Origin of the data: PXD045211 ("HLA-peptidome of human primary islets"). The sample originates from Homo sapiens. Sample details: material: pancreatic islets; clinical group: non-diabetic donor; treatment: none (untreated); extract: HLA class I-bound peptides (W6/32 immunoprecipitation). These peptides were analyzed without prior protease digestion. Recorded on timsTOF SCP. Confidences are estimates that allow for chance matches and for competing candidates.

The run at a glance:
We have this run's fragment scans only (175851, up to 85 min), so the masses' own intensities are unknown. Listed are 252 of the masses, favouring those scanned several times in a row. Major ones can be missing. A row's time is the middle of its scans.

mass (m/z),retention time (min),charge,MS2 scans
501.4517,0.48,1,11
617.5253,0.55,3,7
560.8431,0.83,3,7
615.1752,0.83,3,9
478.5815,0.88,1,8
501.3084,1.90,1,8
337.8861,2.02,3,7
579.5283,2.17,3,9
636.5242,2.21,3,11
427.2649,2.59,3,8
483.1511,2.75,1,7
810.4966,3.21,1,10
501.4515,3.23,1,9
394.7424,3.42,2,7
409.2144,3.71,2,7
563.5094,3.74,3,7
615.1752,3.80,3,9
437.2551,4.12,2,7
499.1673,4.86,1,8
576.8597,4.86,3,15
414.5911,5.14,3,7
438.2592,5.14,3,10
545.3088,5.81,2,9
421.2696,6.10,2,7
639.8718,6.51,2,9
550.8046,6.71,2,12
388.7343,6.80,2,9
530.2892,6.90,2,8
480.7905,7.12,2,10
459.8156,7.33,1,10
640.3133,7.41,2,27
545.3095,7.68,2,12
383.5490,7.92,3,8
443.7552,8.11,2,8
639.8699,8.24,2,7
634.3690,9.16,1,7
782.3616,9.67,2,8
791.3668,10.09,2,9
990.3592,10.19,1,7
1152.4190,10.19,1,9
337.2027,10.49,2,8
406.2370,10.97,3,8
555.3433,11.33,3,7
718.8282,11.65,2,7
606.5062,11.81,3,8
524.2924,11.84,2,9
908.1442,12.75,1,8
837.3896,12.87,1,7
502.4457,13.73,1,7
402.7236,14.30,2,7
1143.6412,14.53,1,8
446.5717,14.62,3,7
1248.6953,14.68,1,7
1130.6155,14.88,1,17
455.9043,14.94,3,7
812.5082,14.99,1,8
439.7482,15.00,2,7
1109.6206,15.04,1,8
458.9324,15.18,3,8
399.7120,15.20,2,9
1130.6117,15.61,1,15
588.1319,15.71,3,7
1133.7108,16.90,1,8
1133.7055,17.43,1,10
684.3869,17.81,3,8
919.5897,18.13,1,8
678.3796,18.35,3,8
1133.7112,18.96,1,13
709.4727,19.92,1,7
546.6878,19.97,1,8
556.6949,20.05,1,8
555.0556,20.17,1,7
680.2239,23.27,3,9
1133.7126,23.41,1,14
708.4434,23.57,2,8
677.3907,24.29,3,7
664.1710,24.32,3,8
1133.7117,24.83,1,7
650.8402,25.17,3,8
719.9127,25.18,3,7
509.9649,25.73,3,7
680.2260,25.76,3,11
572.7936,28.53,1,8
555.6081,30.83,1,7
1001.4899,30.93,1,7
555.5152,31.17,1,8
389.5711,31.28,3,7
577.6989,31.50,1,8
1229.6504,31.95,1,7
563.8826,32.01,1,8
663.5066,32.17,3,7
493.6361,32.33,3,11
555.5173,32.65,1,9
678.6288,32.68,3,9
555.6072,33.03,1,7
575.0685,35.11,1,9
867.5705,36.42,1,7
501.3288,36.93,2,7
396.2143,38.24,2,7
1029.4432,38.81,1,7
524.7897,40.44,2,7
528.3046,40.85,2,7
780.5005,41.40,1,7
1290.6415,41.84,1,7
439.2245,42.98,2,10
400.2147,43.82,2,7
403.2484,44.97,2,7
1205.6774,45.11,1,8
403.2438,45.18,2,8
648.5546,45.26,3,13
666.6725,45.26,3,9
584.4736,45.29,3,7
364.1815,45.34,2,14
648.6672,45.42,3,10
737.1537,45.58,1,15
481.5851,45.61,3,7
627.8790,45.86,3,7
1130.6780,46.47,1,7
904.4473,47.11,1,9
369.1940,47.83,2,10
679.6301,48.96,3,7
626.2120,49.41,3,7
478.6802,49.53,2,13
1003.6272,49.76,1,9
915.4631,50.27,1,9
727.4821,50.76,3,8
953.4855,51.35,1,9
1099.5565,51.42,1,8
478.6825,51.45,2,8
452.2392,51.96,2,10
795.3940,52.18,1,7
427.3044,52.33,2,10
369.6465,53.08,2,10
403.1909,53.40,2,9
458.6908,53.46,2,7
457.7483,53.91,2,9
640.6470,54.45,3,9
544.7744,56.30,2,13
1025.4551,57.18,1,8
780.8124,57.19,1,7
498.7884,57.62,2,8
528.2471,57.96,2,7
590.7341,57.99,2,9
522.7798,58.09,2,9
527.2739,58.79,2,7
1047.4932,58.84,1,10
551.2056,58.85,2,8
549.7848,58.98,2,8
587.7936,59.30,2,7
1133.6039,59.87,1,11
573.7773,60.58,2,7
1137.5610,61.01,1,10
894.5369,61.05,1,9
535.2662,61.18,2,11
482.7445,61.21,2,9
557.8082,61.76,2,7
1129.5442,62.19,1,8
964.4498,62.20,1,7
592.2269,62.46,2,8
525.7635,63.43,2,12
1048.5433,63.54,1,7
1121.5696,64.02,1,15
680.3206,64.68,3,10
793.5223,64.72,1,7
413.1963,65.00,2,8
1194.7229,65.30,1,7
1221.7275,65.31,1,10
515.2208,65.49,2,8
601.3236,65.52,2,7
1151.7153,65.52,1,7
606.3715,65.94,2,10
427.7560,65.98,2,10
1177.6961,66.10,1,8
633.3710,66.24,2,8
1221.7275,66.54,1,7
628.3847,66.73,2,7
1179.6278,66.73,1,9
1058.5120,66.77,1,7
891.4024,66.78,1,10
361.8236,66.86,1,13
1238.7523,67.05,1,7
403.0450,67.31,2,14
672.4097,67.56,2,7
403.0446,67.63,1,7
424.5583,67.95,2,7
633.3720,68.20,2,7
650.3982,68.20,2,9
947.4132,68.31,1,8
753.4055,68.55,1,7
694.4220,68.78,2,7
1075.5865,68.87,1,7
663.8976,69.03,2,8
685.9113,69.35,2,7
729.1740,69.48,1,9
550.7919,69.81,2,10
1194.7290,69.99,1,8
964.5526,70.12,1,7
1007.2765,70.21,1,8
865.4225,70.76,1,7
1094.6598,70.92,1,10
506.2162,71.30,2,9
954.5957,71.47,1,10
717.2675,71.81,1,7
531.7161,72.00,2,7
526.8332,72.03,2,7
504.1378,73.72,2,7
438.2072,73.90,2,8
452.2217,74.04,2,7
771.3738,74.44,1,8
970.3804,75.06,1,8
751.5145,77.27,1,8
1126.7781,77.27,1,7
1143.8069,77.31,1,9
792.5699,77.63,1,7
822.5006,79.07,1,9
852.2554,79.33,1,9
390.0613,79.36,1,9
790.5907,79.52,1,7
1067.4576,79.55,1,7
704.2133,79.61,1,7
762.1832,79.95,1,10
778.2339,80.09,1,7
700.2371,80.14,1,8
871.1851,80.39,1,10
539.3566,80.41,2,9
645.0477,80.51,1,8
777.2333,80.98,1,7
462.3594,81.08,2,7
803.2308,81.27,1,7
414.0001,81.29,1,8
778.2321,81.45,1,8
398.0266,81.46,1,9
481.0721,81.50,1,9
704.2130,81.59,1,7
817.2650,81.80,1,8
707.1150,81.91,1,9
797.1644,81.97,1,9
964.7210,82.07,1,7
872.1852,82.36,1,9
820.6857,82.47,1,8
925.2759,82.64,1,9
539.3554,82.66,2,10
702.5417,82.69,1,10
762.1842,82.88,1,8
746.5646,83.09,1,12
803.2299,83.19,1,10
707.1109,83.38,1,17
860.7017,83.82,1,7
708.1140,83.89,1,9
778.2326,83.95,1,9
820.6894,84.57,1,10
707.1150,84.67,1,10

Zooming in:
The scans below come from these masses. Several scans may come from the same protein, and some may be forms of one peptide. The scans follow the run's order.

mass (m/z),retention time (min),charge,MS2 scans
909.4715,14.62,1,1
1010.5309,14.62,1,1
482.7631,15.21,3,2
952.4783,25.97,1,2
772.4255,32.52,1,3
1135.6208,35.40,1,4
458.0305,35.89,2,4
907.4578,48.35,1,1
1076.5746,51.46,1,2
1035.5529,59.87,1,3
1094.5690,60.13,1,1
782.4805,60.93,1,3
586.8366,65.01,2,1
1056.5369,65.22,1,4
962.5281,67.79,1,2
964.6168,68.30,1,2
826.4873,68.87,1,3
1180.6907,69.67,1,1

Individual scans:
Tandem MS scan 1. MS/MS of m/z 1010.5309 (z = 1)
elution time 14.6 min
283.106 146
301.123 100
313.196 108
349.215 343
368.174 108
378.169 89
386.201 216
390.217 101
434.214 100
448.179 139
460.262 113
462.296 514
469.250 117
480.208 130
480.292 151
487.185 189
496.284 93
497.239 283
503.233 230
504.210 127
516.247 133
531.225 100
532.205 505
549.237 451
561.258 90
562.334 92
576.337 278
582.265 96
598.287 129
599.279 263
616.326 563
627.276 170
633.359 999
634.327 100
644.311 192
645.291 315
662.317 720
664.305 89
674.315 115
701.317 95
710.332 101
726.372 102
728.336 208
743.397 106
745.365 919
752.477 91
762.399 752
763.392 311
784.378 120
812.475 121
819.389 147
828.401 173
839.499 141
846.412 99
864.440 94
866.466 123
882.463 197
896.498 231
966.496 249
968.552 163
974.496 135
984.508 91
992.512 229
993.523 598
Fragment assignments: [(349.215, "y3"), (462.296, "y4"), (576.337, "y5"), (633.359, "y6"), (762.399, "y7"), (378.169, "b3"), (549.237, "b5"), (662.317, "b6"), (864.440, "b8"), (616.326, "y6-NH3"), (531.225, "b5-H2O"), (532.205, "b5-NH3"), (644.311, "b6-H2O"), (645.291, "b6-NH3"), (745.365, "b7-H2O"), (846.412, "b8-H2O"), (634.327, "a6"), (992.512, "precursor-H2O"), (993.523, "precursor-NH3"), (386.201, "int. GNLT"), (448.179, "int. FEGN"), (763.392, "y7+i")]
Suggested sequence: TFEGNLTTK
Conf.: confident, 99%
Lower-ranked matches: none close

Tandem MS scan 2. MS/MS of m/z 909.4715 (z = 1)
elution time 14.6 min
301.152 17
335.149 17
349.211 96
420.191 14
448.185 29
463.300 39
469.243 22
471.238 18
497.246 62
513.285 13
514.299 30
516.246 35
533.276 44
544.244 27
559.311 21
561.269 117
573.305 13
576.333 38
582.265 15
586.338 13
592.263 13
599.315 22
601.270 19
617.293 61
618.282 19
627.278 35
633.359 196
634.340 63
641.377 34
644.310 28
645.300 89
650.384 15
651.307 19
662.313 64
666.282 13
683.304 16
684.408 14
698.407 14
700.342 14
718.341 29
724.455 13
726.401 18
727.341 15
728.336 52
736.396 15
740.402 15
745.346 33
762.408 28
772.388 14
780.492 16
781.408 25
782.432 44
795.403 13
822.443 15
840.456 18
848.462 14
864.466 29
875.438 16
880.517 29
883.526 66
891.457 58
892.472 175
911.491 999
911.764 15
Compared with scan 1, this peptide measures about 101.06 Da lighter. The peaks in common include that scan's y3, y5, y6 and y7. Shifted by that mass: that scan's b5 to 448.185 (b4 here), b6 to 561.269 (b5 here).
Fragment assignments: [(349.211, "y3"), (576.333, "y5"), (633.359, "y6"), (762.408, "y7"), (448.185, "b4"), (561.269, "b5"), (662.313, "b6"), (559.311, "y5-NH3"), (544.244, "b5-NH3"), (644.310, "b6-H2O"), (645.300, "b6-NH3"), (745.346, "b7-H2O"), (420.191, "a4"), (533.276, "a5"), (891.457, "precursor-H2O")]
Suggested sequence: FEGNLTTK
Conf.: confident, 99%
Lower-ranked matches: none close

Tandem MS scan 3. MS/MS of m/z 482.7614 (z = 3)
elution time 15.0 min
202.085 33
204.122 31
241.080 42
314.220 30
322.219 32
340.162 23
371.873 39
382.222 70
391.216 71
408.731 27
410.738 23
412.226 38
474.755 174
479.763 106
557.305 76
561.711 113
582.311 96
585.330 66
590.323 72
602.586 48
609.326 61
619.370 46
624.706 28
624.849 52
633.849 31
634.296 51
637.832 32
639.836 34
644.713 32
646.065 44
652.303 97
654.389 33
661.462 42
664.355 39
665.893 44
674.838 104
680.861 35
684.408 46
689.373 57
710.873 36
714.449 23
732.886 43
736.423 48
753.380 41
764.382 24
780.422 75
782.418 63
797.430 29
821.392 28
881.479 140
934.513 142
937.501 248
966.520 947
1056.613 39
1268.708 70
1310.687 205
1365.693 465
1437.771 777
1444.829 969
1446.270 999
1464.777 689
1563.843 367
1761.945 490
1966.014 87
Fragment assignments: -
Suggested sequence: not identified

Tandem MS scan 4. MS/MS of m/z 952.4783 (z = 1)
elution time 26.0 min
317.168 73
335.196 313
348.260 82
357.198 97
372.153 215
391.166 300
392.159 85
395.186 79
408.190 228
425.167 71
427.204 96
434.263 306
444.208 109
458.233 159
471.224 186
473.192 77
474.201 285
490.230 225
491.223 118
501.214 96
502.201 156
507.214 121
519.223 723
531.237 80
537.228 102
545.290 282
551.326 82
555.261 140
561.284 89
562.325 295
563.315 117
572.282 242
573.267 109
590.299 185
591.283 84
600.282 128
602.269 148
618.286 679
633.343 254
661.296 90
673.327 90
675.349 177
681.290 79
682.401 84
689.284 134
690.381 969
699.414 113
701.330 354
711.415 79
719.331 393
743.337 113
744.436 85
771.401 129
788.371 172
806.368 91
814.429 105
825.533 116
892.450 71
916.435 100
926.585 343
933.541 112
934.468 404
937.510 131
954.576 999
Fragment assignments: [(335.196, "y3"), (434.263, "y4"), (562.325, "y5"), (633.343, "y6"), (690.381, "y7"), (391.166, "b4"), (519.223, "b5"), (618.286, "b6"), (719.331, "b7"), (806.368, "b8"), (545.290, "y5-NH3"), (501.214, "b5-H2O"), (502.201, "b5-NH3"), (600.282, "b6-H2O"), (701.330, "b7-H2O"), (788.371, "b8-H2O"), (491.223, "a5"), (590.299, "a6"), (934.468, "precursor-H2O"), (372.153, "int. DGAQ")]
Suggested sequence: FDGAQVTSK
Conf.: confident, 99%
Lower-ranked matches: none close

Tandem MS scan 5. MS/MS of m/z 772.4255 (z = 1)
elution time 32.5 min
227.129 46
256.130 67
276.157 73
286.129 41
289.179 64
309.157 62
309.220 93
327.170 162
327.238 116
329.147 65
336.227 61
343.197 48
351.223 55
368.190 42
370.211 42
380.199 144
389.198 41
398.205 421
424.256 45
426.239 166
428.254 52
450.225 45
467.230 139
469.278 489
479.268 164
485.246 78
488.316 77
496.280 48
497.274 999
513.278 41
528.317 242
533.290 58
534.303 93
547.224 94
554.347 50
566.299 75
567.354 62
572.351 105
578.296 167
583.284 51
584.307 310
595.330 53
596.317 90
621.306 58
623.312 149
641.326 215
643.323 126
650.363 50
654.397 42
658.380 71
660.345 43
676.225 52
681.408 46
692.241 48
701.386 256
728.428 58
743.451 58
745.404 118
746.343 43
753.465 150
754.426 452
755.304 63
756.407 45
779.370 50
Fragment assignments: [(276.157, "y3"), (533.290, "y6"), (701.386, "y8"), (327.170, "b4"), (398.205, "b5"), (497.274, "b6"), (584.307, "b7"), (641.326, "b8"), (428.254, "y5-H2O"), (309.157, "b4-H2O"), (380.199, "b5-H2O"), (479.268, "b6-H2O"), (566.299, "b7-H2O"), (623.312, "b8-H2O"), (370.211, "a5"), (469.278, "a6"), (256.130, "int. PAS"), (426.239, "int. PASAV")]
Suggested sequence: APASAVSGL
Conf.: probable, 95%
Lower-ranked matches: none close

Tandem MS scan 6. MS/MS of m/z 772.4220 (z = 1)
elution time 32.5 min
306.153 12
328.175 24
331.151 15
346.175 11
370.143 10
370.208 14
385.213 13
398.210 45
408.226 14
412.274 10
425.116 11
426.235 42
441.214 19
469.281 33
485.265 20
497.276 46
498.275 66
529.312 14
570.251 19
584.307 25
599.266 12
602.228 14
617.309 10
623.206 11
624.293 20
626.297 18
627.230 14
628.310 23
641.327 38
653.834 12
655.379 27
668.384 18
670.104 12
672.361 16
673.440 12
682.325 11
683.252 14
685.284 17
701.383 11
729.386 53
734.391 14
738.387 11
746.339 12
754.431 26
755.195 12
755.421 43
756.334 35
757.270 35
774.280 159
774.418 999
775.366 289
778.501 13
The same precursor as scan 5 and at about the same time. The peaks in common include scan 5's b5, b6, b7, b8 and y8.
Fragment assignments: [(701.383, "y8"), (398.210, "b5"), (497.276, "b6"), (584.307, "b7"), (641.327, "b8"), (370.208, "a5"), (469.281, "a6")]
Suggested sequence: APASAVSGL
Conf.: likely, 75%
Lower-ranked matches: ASGIPASGI (unlikely, 10%)
The evidence is split between these peptides.

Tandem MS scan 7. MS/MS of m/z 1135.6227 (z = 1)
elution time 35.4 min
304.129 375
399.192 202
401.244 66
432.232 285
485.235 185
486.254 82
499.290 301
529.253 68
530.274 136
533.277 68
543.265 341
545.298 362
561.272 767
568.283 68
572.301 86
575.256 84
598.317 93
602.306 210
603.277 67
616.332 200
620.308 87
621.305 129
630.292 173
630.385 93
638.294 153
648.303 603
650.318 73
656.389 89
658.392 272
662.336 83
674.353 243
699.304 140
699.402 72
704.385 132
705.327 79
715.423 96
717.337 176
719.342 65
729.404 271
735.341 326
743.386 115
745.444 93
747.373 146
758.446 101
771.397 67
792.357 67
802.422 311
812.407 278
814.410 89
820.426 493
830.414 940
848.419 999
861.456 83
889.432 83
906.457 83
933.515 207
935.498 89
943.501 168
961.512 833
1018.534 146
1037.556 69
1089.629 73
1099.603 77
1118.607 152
Fragment assignments: [(704.385, "y7"), (304.129, "b3"), (432.232, "b4"), (561.272, "b5"), (648.303, "b6"), (735.341, "b7"), (848.419, "b8"), (961.512, "b9"), (1018.534, "b10"), (543.265, "b5-H2O"), (630.292, "b6-H2O"), (717.337, "b7-H2O"), (830.414, "b8-H2O"), (943.501, "b9-H2O"), (533.277, "a5"), (620.308, "a6"), (820.426, "a8"), (933.515, "a9"), (1118.607, "precursor-NH3"), (401.244, "int. SSII")]
Suggested sequence: TMAKESSIIGV
Conf.: confident, 99%
Lower-ranked matches: none close

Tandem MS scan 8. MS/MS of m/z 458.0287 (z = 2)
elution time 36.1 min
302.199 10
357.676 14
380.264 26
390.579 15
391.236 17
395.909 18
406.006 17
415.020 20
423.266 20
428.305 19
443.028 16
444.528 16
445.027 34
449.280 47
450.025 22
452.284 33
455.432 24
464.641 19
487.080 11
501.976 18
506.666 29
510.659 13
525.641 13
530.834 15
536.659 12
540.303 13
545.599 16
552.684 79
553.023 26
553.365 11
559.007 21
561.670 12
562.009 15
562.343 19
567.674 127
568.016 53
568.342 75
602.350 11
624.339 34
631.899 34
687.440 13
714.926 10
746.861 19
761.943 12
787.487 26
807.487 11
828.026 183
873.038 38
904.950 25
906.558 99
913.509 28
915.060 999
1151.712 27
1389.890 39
Fragment assignments: -
Suggested sequence: none found

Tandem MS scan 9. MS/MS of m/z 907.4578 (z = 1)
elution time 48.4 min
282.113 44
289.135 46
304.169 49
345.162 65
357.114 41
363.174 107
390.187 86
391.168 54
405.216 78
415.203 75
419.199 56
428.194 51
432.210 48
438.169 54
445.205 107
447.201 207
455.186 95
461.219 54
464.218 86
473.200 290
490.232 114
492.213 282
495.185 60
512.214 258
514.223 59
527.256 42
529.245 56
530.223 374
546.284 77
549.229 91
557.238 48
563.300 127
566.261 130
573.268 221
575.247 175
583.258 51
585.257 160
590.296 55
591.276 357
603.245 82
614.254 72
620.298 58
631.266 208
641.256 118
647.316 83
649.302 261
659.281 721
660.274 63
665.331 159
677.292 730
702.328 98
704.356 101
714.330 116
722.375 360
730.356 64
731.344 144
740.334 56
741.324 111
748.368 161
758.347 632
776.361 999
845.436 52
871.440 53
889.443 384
Fragment assignments: [(722.375, "y7"), (473.200, "b5"), (530.223, "b6"), (677.292, "b7"), (776.361, "b8"), (455.186, "b5-H2O"), (512.214, "b6-H2O"), (659.281, "b7-H2O"), (758.347, "b8-H2O"), (445.205, "a5"), (649.302, "a7"), (748.368, "a8"), (889.443, "precursor-H2O"), (304.169, "int. GFV"), (391.168, "int. GEGF"), (660.274, "b7-H2O+i")]
Suggested sequence: GQTGEGFVI
Conf.: confident, 99%
Lower-ranked matches: none close

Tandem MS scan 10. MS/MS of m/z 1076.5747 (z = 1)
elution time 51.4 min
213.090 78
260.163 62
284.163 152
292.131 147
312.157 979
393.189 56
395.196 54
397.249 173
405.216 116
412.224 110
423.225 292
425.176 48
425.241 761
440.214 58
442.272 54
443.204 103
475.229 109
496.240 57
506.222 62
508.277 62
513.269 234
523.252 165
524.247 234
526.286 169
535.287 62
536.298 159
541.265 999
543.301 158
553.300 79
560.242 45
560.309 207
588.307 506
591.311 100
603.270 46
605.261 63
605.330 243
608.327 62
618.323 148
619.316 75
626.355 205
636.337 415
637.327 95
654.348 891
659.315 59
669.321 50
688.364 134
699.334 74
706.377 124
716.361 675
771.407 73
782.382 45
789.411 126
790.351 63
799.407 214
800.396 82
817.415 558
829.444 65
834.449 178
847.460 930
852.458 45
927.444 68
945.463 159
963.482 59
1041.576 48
Fragment assignments: [(260.163, "y2"), (423.225, "y3"), (847.460, "y7"), (541.265, "b5"), (654.348, "b6"), (817.415, "b7"), (945.463, "b8"), (405.216, "y3-H2O"), (829.444, "y7-H2O"), (425.176, "b4-NH3"), (523.252, "b5-H2O"), (636.337, "b6-H2O"), (637.327, "b6-NH3"), (799.407, "b7-H2O"), (800.396, "b7-NH3"), (513.269, "a5"), (626.355, "a6"), (789.411, "a7"), (213.090, "int. PD"), (292.131, "int. YQ"), (312.157, "int. PDV"), (425.241, "int. PDVI"), (440.214, "int. QPDV"), (588.307, "int. PDVIY"), (716.361, "int. PDVIYQ")]
Suggested sequence: TQPDVIYQI
Conf.: confident, 99%
Lower-ranked matches: none close

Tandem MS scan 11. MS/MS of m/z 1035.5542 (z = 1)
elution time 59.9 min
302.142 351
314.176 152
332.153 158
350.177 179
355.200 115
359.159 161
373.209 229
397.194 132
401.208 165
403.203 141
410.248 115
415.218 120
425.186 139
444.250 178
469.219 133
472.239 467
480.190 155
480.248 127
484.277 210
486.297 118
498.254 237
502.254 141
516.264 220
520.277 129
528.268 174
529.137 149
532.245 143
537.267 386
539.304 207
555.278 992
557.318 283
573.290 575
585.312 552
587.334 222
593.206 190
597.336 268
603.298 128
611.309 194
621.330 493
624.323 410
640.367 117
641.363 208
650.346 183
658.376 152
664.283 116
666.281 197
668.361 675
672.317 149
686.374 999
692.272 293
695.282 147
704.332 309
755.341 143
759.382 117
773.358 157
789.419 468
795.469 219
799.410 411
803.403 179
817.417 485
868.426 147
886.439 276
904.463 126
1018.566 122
Fragment assignments: [(350.177, "y3"), (520.277, "y5"), (621.330, "y6"), (415.218, "b4"), (516.264, "b5"), (573.290, "b6"), (686.374, "b7"), (817.417, "b8"), (904.463, "b9"), (803.403, "y8-H2O"), (498.254, "b5-H2O"), (555.278, "b6-H2O"), (668.361, "b7-H2O"), (799.410, "b8-H2O"), (886.439, "b9-H2O"), (658.376, "a7"), (789.419, "a8"), (314.176, "int. LAE"), (359.159, "int. AETG"), (401.208, "int. ETGL"), (403.203, "int. TGLM")]
Suggested sequence: TLAETGLMSL
Conf.: confident, 99%
Lower-ranked matches: none close

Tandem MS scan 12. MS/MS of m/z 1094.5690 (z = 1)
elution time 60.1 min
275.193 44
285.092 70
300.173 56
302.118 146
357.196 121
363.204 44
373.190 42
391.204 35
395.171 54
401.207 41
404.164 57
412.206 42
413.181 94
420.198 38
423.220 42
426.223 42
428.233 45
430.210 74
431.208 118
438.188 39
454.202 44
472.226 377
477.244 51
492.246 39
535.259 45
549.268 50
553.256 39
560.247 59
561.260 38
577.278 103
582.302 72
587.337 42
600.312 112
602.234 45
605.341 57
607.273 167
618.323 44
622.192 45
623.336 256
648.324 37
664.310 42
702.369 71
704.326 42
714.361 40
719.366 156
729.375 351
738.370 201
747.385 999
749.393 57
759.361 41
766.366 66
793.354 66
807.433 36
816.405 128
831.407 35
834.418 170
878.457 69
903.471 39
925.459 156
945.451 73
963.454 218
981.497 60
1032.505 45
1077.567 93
Fragment assignments: [(623.336, "y5"), (738.370, "y6"), (357.196, "b3"), (472.226, "b4"), (600.312, "b5"), (747.385, "b6"), (834.418, "b7"), (963.454, "b8"), (477.244, "y4-H2O"), (605.341, "y5-H2O"), (454.202, "b4-H2O"), (582.302, "b5-H2O"), (729.375, "b6-H2O"), (816.405, "b7-H2O"), (945.451, "b8-H2O"), (1077.567, "precursor-NH3"), (300.173, "int. LW"), (302.118, "int. WD"), (363.204, "int. KFS"), (391.204, "int. DKF"), (430.210, "int. WDK"), (492.246, "int. KFSE"), (577.278, "int. WDKF")]
Suggested sequence: GLWDKFSEL
Conf.: confident, 99%
Lower-ranked matches: none close

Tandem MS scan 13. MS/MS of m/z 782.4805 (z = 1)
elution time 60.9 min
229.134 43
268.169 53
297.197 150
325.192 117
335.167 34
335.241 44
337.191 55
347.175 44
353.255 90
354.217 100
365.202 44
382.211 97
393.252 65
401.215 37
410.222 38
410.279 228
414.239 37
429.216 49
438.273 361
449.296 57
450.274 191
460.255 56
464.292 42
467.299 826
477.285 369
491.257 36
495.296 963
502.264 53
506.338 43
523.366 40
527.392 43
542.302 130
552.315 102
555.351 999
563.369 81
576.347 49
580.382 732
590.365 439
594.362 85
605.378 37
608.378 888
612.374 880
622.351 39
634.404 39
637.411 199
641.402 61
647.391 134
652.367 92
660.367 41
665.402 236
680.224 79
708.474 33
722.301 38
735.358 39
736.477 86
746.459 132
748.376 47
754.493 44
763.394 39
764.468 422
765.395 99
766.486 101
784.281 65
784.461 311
Fragment assignments: [(555.351, "y6"), (612.374, "y7"), (325.192, "b4"), (382.211, "b5"), (495.296, "b6"), (608.378, "b7"), (665.402, "b8"), (477.285, "b6-H2O"), (590.365, "b7-H2O"), (647.391, "b8-H2O"), (297.197, "a4"), (354.217, "a5"), (467.299, "a6"), (580.382, "a7"), (637.411, "a8"), (764.468, "precursor-H2O"), (268.169, "int. LGP"), (438.273, "int. PGLLG")]
Suggested sequence: GLGPGLLGV
Conf.: confident, 98%
Lower-ranked matches: none close

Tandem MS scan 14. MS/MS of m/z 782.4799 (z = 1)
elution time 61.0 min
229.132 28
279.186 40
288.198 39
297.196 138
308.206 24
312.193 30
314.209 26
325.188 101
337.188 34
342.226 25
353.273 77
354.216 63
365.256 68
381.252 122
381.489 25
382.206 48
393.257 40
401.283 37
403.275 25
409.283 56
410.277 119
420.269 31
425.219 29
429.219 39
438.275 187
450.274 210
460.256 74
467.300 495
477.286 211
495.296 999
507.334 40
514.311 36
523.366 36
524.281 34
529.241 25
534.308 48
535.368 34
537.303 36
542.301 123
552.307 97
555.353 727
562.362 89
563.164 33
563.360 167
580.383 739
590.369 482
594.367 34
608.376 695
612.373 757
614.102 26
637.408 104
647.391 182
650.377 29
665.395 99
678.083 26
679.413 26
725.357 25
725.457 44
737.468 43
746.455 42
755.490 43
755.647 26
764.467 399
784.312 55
The same precursor as scan 13 and at about the same time. Shared peaks include that scan's b4, b5, b6, b7, b8, y6 and y7.
Fragment assignments: [(288.198, "y3"), (401.283, "y4"), (555.353, "y6"), (612.373, "y7"), (725.457, "y8"), (325.188, "b4"), (382.206, "b5"), (495.296, "b6"), (608.376, "b7"), (665.395, "b8"), (477.286, "b6-H2O"), (590.369, "b7-H2O"), (647.391, "b8-H2O"), (297.196, "a4"), (354.216, "a5"), (467.300, "a6"), (580.383, "a7"), (637.408, "a8"), (764.467, "precursor-H2O"), (381.252, "int. PGLL"), (438.275, "int. PGLLG")]
Suggested sequence: GLGPGLLGV
Conf.: confident, 99%
Lower-ranked matches: none close

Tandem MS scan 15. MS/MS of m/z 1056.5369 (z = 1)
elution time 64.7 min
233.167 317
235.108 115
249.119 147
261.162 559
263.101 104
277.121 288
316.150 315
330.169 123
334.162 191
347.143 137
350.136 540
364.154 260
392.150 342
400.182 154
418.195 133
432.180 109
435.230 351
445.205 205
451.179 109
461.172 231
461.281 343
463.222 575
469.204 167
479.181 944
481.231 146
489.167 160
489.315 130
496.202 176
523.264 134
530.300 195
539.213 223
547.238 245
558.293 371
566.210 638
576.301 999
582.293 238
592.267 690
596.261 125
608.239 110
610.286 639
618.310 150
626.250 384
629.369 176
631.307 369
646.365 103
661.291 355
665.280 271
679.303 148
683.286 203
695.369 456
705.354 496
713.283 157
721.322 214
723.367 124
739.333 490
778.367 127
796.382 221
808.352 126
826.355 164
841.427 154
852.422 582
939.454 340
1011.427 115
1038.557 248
Fragment assignments: [(334.162, "y3"), (481.231, "y4"), (596.261, "y5"), (683.286, "y6"), (796.382, "y7"), (261.162, "b2"), (461.281, "b4"), (576.301, "b5"), (723.367, "b6"), (852.422, "b7"), (939.454, "b8"), (316.150, "y3-H2O"), (463.222, "y4-H2O"), (665.280, "y6-H2O"), (778.367, "y7-H2O"), (558.293, "b5-H2O"), (705.354, "b6-H2O"), (233.167, "a2"), (350.136, "int. SDF"), (364.154, "int. FES"), (392.150, "int. DFE"), (479.181, "int. SDFE")]
Suggested sequence: FIISDFESV
Conf.: confident, 99%
Lower-ranked matches: none close

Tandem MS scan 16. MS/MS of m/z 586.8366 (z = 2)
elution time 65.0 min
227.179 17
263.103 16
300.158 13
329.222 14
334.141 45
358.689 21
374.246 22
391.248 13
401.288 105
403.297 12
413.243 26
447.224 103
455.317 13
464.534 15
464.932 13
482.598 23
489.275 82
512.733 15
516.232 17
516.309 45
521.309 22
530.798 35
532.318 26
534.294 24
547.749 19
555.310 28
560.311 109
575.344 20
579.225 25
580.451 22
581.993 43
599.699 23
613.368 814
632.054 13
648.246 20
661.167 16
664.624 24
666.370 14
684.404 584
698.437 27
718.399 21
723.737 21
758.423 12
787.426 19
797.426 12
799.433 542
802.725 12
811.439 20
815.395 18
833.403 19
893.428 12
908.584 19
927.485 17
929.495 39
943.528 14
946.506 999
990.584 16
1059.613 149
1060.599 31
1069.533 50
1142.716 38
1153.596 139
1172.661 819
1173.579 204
Fragment assignments: [(401.288, "y3"), (516.309, "y4"), (613.368, "y5"), (684.404, "y6"), (799.433, "y7"), (946.506, "y8"), (1059.613, "y9"), (227.179, "b2"), (374.246, "b3"), (489.275, "b4"), (560.311, "b5"), (929.495, "y8-NH3"), (532.318, "a5"), (1172.661, "precursor"), (263.103, "int. FD"), (334.141, "int. FDA"), (447.224, "int. LFDA"), (1060.599, "y9+i")]
Suggested sequence: LLFDAPDLRL
Conf.: confident, 99%
Lower-ranked matches: none close

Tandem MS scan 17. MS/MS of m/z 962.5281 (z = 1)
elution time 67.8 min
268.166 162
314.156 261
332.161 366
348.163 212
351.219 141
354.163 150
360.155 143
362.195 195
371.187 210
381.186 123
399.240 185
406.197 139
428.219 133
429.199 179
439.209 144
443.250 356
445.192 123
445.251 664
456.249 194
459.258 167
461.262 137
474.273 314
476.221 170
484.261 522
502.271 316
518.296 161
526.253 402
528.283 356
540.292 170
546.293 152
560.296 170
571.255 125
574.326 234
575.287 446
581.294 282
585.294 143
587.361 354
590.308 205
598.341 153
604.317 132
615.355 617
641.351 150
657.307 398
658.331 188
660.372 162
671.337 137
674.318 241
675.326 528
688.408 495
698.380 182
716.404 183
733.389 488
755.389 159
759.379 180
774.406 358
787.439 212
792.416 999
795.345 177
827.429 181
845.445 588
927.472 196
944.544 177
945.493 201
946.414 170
Fragment assignments: [(461.262, "y4"), (792.416, "y7"), (268.166, "b3"), (502.271, "b5"), (615.355, "b6"), (716.404, "b7"), (845.445, "b8"), (443.250, "y4-H2O"), (774.406, "y7-H2O"), (484.261, "b5-H2O"), (698.380, "b7-H2O"), (827.429, "b8-H2O"), (474.273, "a5"), (587.361, "a6"), (688.408, "a7"), (945.493, "precursor-NH3"), (314.156, "int. PSF-H2O"), (332.161, "int. PSF"), (445.251, "int. LPSF"), (546.293, "int. PSFLT")]
Suggested sequence: GLPSFLTEV
Conf.: confident, 99%
Lower-ranked matches: none close

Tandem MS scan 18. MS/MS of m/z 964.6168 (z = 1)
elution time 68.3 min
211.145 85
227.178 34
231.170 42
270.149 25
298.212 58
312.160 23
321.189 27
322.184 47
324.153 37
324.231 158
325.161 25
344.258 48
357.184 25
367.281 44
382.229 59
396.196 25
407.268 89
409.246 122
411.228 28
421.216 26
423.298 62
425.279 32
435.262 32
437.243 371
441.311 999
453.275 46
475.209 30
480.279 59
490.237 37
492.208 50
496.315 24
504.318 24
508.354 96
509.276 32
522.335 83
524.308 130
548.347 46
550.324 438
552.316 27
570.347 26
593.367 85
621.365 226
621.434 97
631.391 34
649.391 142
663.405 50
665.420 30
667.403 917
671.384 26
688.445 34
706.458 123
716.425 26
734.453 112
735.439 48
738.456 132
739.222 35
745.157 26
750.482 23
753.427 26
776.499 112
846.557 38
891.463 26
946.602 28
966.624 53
Fragment assignments: [(231.170, "y2"), (344.258, "y3"), (441.311, "y4"), (570.347, "y5"), (667.403, "y6"), (738.456, "y7"), (227.178, "b2"), (298.212, "b3"), (524.308, "b5"), (621.365, "b6"), (734.453, "b7"), (423.298, "y4-H2O"), (649.391, "y6-H2O"), (716.425, "b7-H2O"), (496.315, "a5"), (593.367, "a6"), (706.458, "a7"), (946.602, "precursor-H2O"), (211.145, "int. PL"), (324.153, "int. PEP"), (324.231, "int. PLL"), (411.228, "int. LAPE"), (437.243, "int. PEPL"), (453.275, "int. EPLL"), (550.324, "int. PEPLL")]
Suggested sequence: LLAPEPLLV
Conf.: confident, 99%
Lower-ranked matches: none close

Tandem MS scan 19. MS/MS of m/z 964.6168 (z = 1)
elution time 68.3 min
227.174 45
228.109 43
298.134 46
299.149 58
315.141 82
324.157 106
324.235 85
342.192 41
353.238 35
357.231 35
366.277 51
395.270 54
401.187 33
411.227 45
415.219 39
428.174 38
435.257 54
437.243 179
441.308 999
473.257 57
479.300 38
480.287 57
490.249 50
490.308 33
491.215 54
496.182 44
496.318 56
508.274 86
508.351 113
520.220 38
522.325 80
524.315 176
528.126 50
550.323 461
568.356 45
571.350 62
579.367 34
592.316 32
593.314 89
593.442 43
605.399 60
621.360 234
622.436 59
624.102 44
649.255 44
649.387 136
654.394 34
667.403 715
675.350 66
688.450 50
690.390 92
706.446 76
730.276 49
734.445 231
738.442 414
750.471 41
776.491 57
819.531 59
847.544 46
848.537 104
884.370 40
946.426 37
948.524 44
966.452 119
The same precursor as scan 18 and at about the same time. Shared peaks include that scan's b2, b5, b6, b7, y4, y6 and y7.
Fragment assignments: [(441.308, "y4"), (667.403, "y6"), (738.442, "y7"), (227.174, "b2"), (395.270, "b4"), (524.315, "b5"), (621.360, "b6"), (734.445, "b7"), (847.544, "b8"), (649.387, "y6-H2O"), (496.318, "a5"), (706.446, "a7"), (819.531, "a8"), (324.157, "int. PEP"), (411.227, "int. LAPE"), (437.243, "int. PEPL"), (550.323, "int. PEPLL")]
Suggested sequence: LLAPEPLLV
Conf.: confident, 99%
Lower-ranked matches: none close

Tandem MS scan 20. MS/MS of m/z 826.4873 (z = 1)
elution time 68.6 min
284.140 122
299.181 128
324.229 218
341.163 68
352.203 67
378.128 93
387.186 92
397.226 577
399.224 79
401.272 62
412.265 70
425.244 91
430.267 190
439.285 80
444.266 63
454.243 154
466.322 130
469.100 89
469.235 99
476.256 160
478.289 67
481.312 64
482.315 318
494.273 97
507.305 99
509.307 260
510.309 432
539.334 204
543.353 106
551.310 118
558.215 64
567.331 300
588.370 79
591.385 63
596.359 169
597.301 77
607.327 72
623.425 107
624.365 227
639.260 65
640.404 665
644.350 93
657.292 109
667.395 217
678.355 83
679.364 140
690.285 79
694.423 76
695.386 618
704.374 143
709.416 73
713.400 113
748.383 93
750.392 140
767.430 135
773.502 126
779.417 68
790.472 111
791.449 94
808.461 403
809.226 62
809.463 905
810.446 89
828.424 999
Fragment assignments: [(430.267, "y5"), (543.353, "y6"), (640.404, "y7"), (284.140, "b2"), (397.226, "b3"), (510.309, "b4"), (567.331, "b5"), (695.386, "b7"), (482.315, "a4"), (539.334, "a5"), (667.395, "a7"), (809.463, "precursor-NH3"), (324.229, "int. PIL"), (509.307, "int. PILGGA")]
Suggested sequence: WPILGGAL
Conf.: probable, 95%
Lower-ranked matches: none close

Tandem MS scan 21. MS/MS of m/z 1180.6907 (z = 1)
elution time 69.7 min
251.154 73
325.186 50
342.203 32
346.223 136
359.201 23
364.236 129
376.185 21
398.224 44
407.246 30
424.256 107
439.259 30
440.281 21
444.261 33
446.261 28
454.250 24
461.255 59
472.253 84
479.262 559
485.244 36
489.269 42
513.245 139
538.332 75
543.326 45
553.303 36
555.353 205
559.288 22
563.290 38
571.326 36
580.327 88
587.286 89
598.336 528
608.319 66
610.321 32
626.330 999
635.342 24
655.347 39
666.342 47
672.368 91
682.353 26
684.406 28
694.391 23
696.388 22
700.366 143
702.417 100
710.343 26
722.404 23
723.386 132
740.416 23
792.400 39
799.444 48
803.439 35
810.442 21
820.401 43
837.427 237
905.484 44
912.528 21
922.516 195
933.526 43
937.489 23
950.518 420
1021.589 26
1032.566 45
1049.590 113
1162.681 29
Fragment assignments: [(555.353, "y5"), (702.417, "y6"), (251.154, "b2"), (364.236, "b3"), (479.262, "b4"), (626.330, "b5"), (723.386, "b6"), (837.427, "b7"), (950.518, "b8"), (1049.590, "b9"), (538.332, "y5-NH3"), (799.444, "y7-H2O"), (912.528, "y8-H2O"), (608.319, "b5-H2O"), (820.401, "b7-NH3"), (1032.566, "b9-NH3"), (598.336, "a5"), (922.516, "a8"), (1021.589, "a9"), (1162.681, "precursor-H2O"), (325.186, "int. PNI"), (342.203, "int. LLD"), (376.185, "int. LDF"), (424.256, "int. PNIV"), (472.253, "int. FPNI"), (489.269, "int. LLDF")]
Suggested sequence: HLLDFPNIVI
Conf.: confident, 99%
Lower-ranked matches: none close

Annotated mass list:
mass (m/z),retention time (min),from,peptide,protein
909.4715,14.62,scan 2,FEGNLTTK,PRPF8
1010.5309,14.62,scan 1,TFEGNLTTK,PRPF8
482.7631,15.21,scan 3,unlabelled,-
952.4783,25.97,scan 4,FDGAQVTSK,TP53I11
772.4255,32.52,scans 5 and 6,APASAVSGL,MTR
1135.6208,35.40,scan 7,TMAKESSIIGV,CRYZ
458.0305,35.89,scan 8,unlabelled,-
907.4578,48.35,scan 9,GQTGEGFVI,MTR
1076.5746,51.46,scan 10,TQPDVIYQI,MTR
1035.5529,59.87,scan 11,TLAETGLMSL,TP53I11
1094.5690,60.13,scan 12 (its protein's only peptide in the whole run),GLWDKFSEL,RARB (or a close relative) (rests on one peptide)
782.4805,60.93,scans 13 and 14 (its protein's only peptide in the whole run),GLGPGLLGV,TTLL4 (rests on one peptide)
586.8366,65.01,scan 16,LLFDAPDLRL,CDC42BPG
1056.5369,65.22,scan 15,FIISDFESV,ERAP1
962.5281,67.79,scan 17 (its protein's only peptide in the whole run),GLPSFLTEV,MSH5 (rests on one peptide)
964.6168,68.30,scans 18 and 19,LLAPEPLLV,ERAP1
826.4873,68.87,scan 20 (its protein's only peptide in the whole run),WPILGGAL,TNFRSF12A (rests on one peptide)
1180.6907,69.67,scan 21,HLLDFPNIVI,PRPF8

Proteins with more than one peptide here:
- Scans 1, 2 and 21: 3 peptides of Pre-mRNA-processing-splicing factor 8 (PRPF8, Q6P2Q9). These scans cover residues 1793-1801 and 1875-1884 of its 2335 residues.
- Scans 4 and 11: 2 peptides of Tumor protein p53-inducible protein 11 (TP53I11, O14683). These scans cover residues 92-100 and 150-159 of its 189 residues.
- Scans 5, 9 and 10: 3 peptides of Methionine synthase (MTR, Q99707). These scans cover residues 73-81, 238-246 and 1210-1218 of its 1265 residues. Scan 6 may belong here too.
- Scans 15, 18 and 19: 2 peptides of Endoplasmic reticulum aminopeptidase 1 (ERAP1, Q9NZ08). These scans cover residues 133-141 and 249-257 of its 941 residues.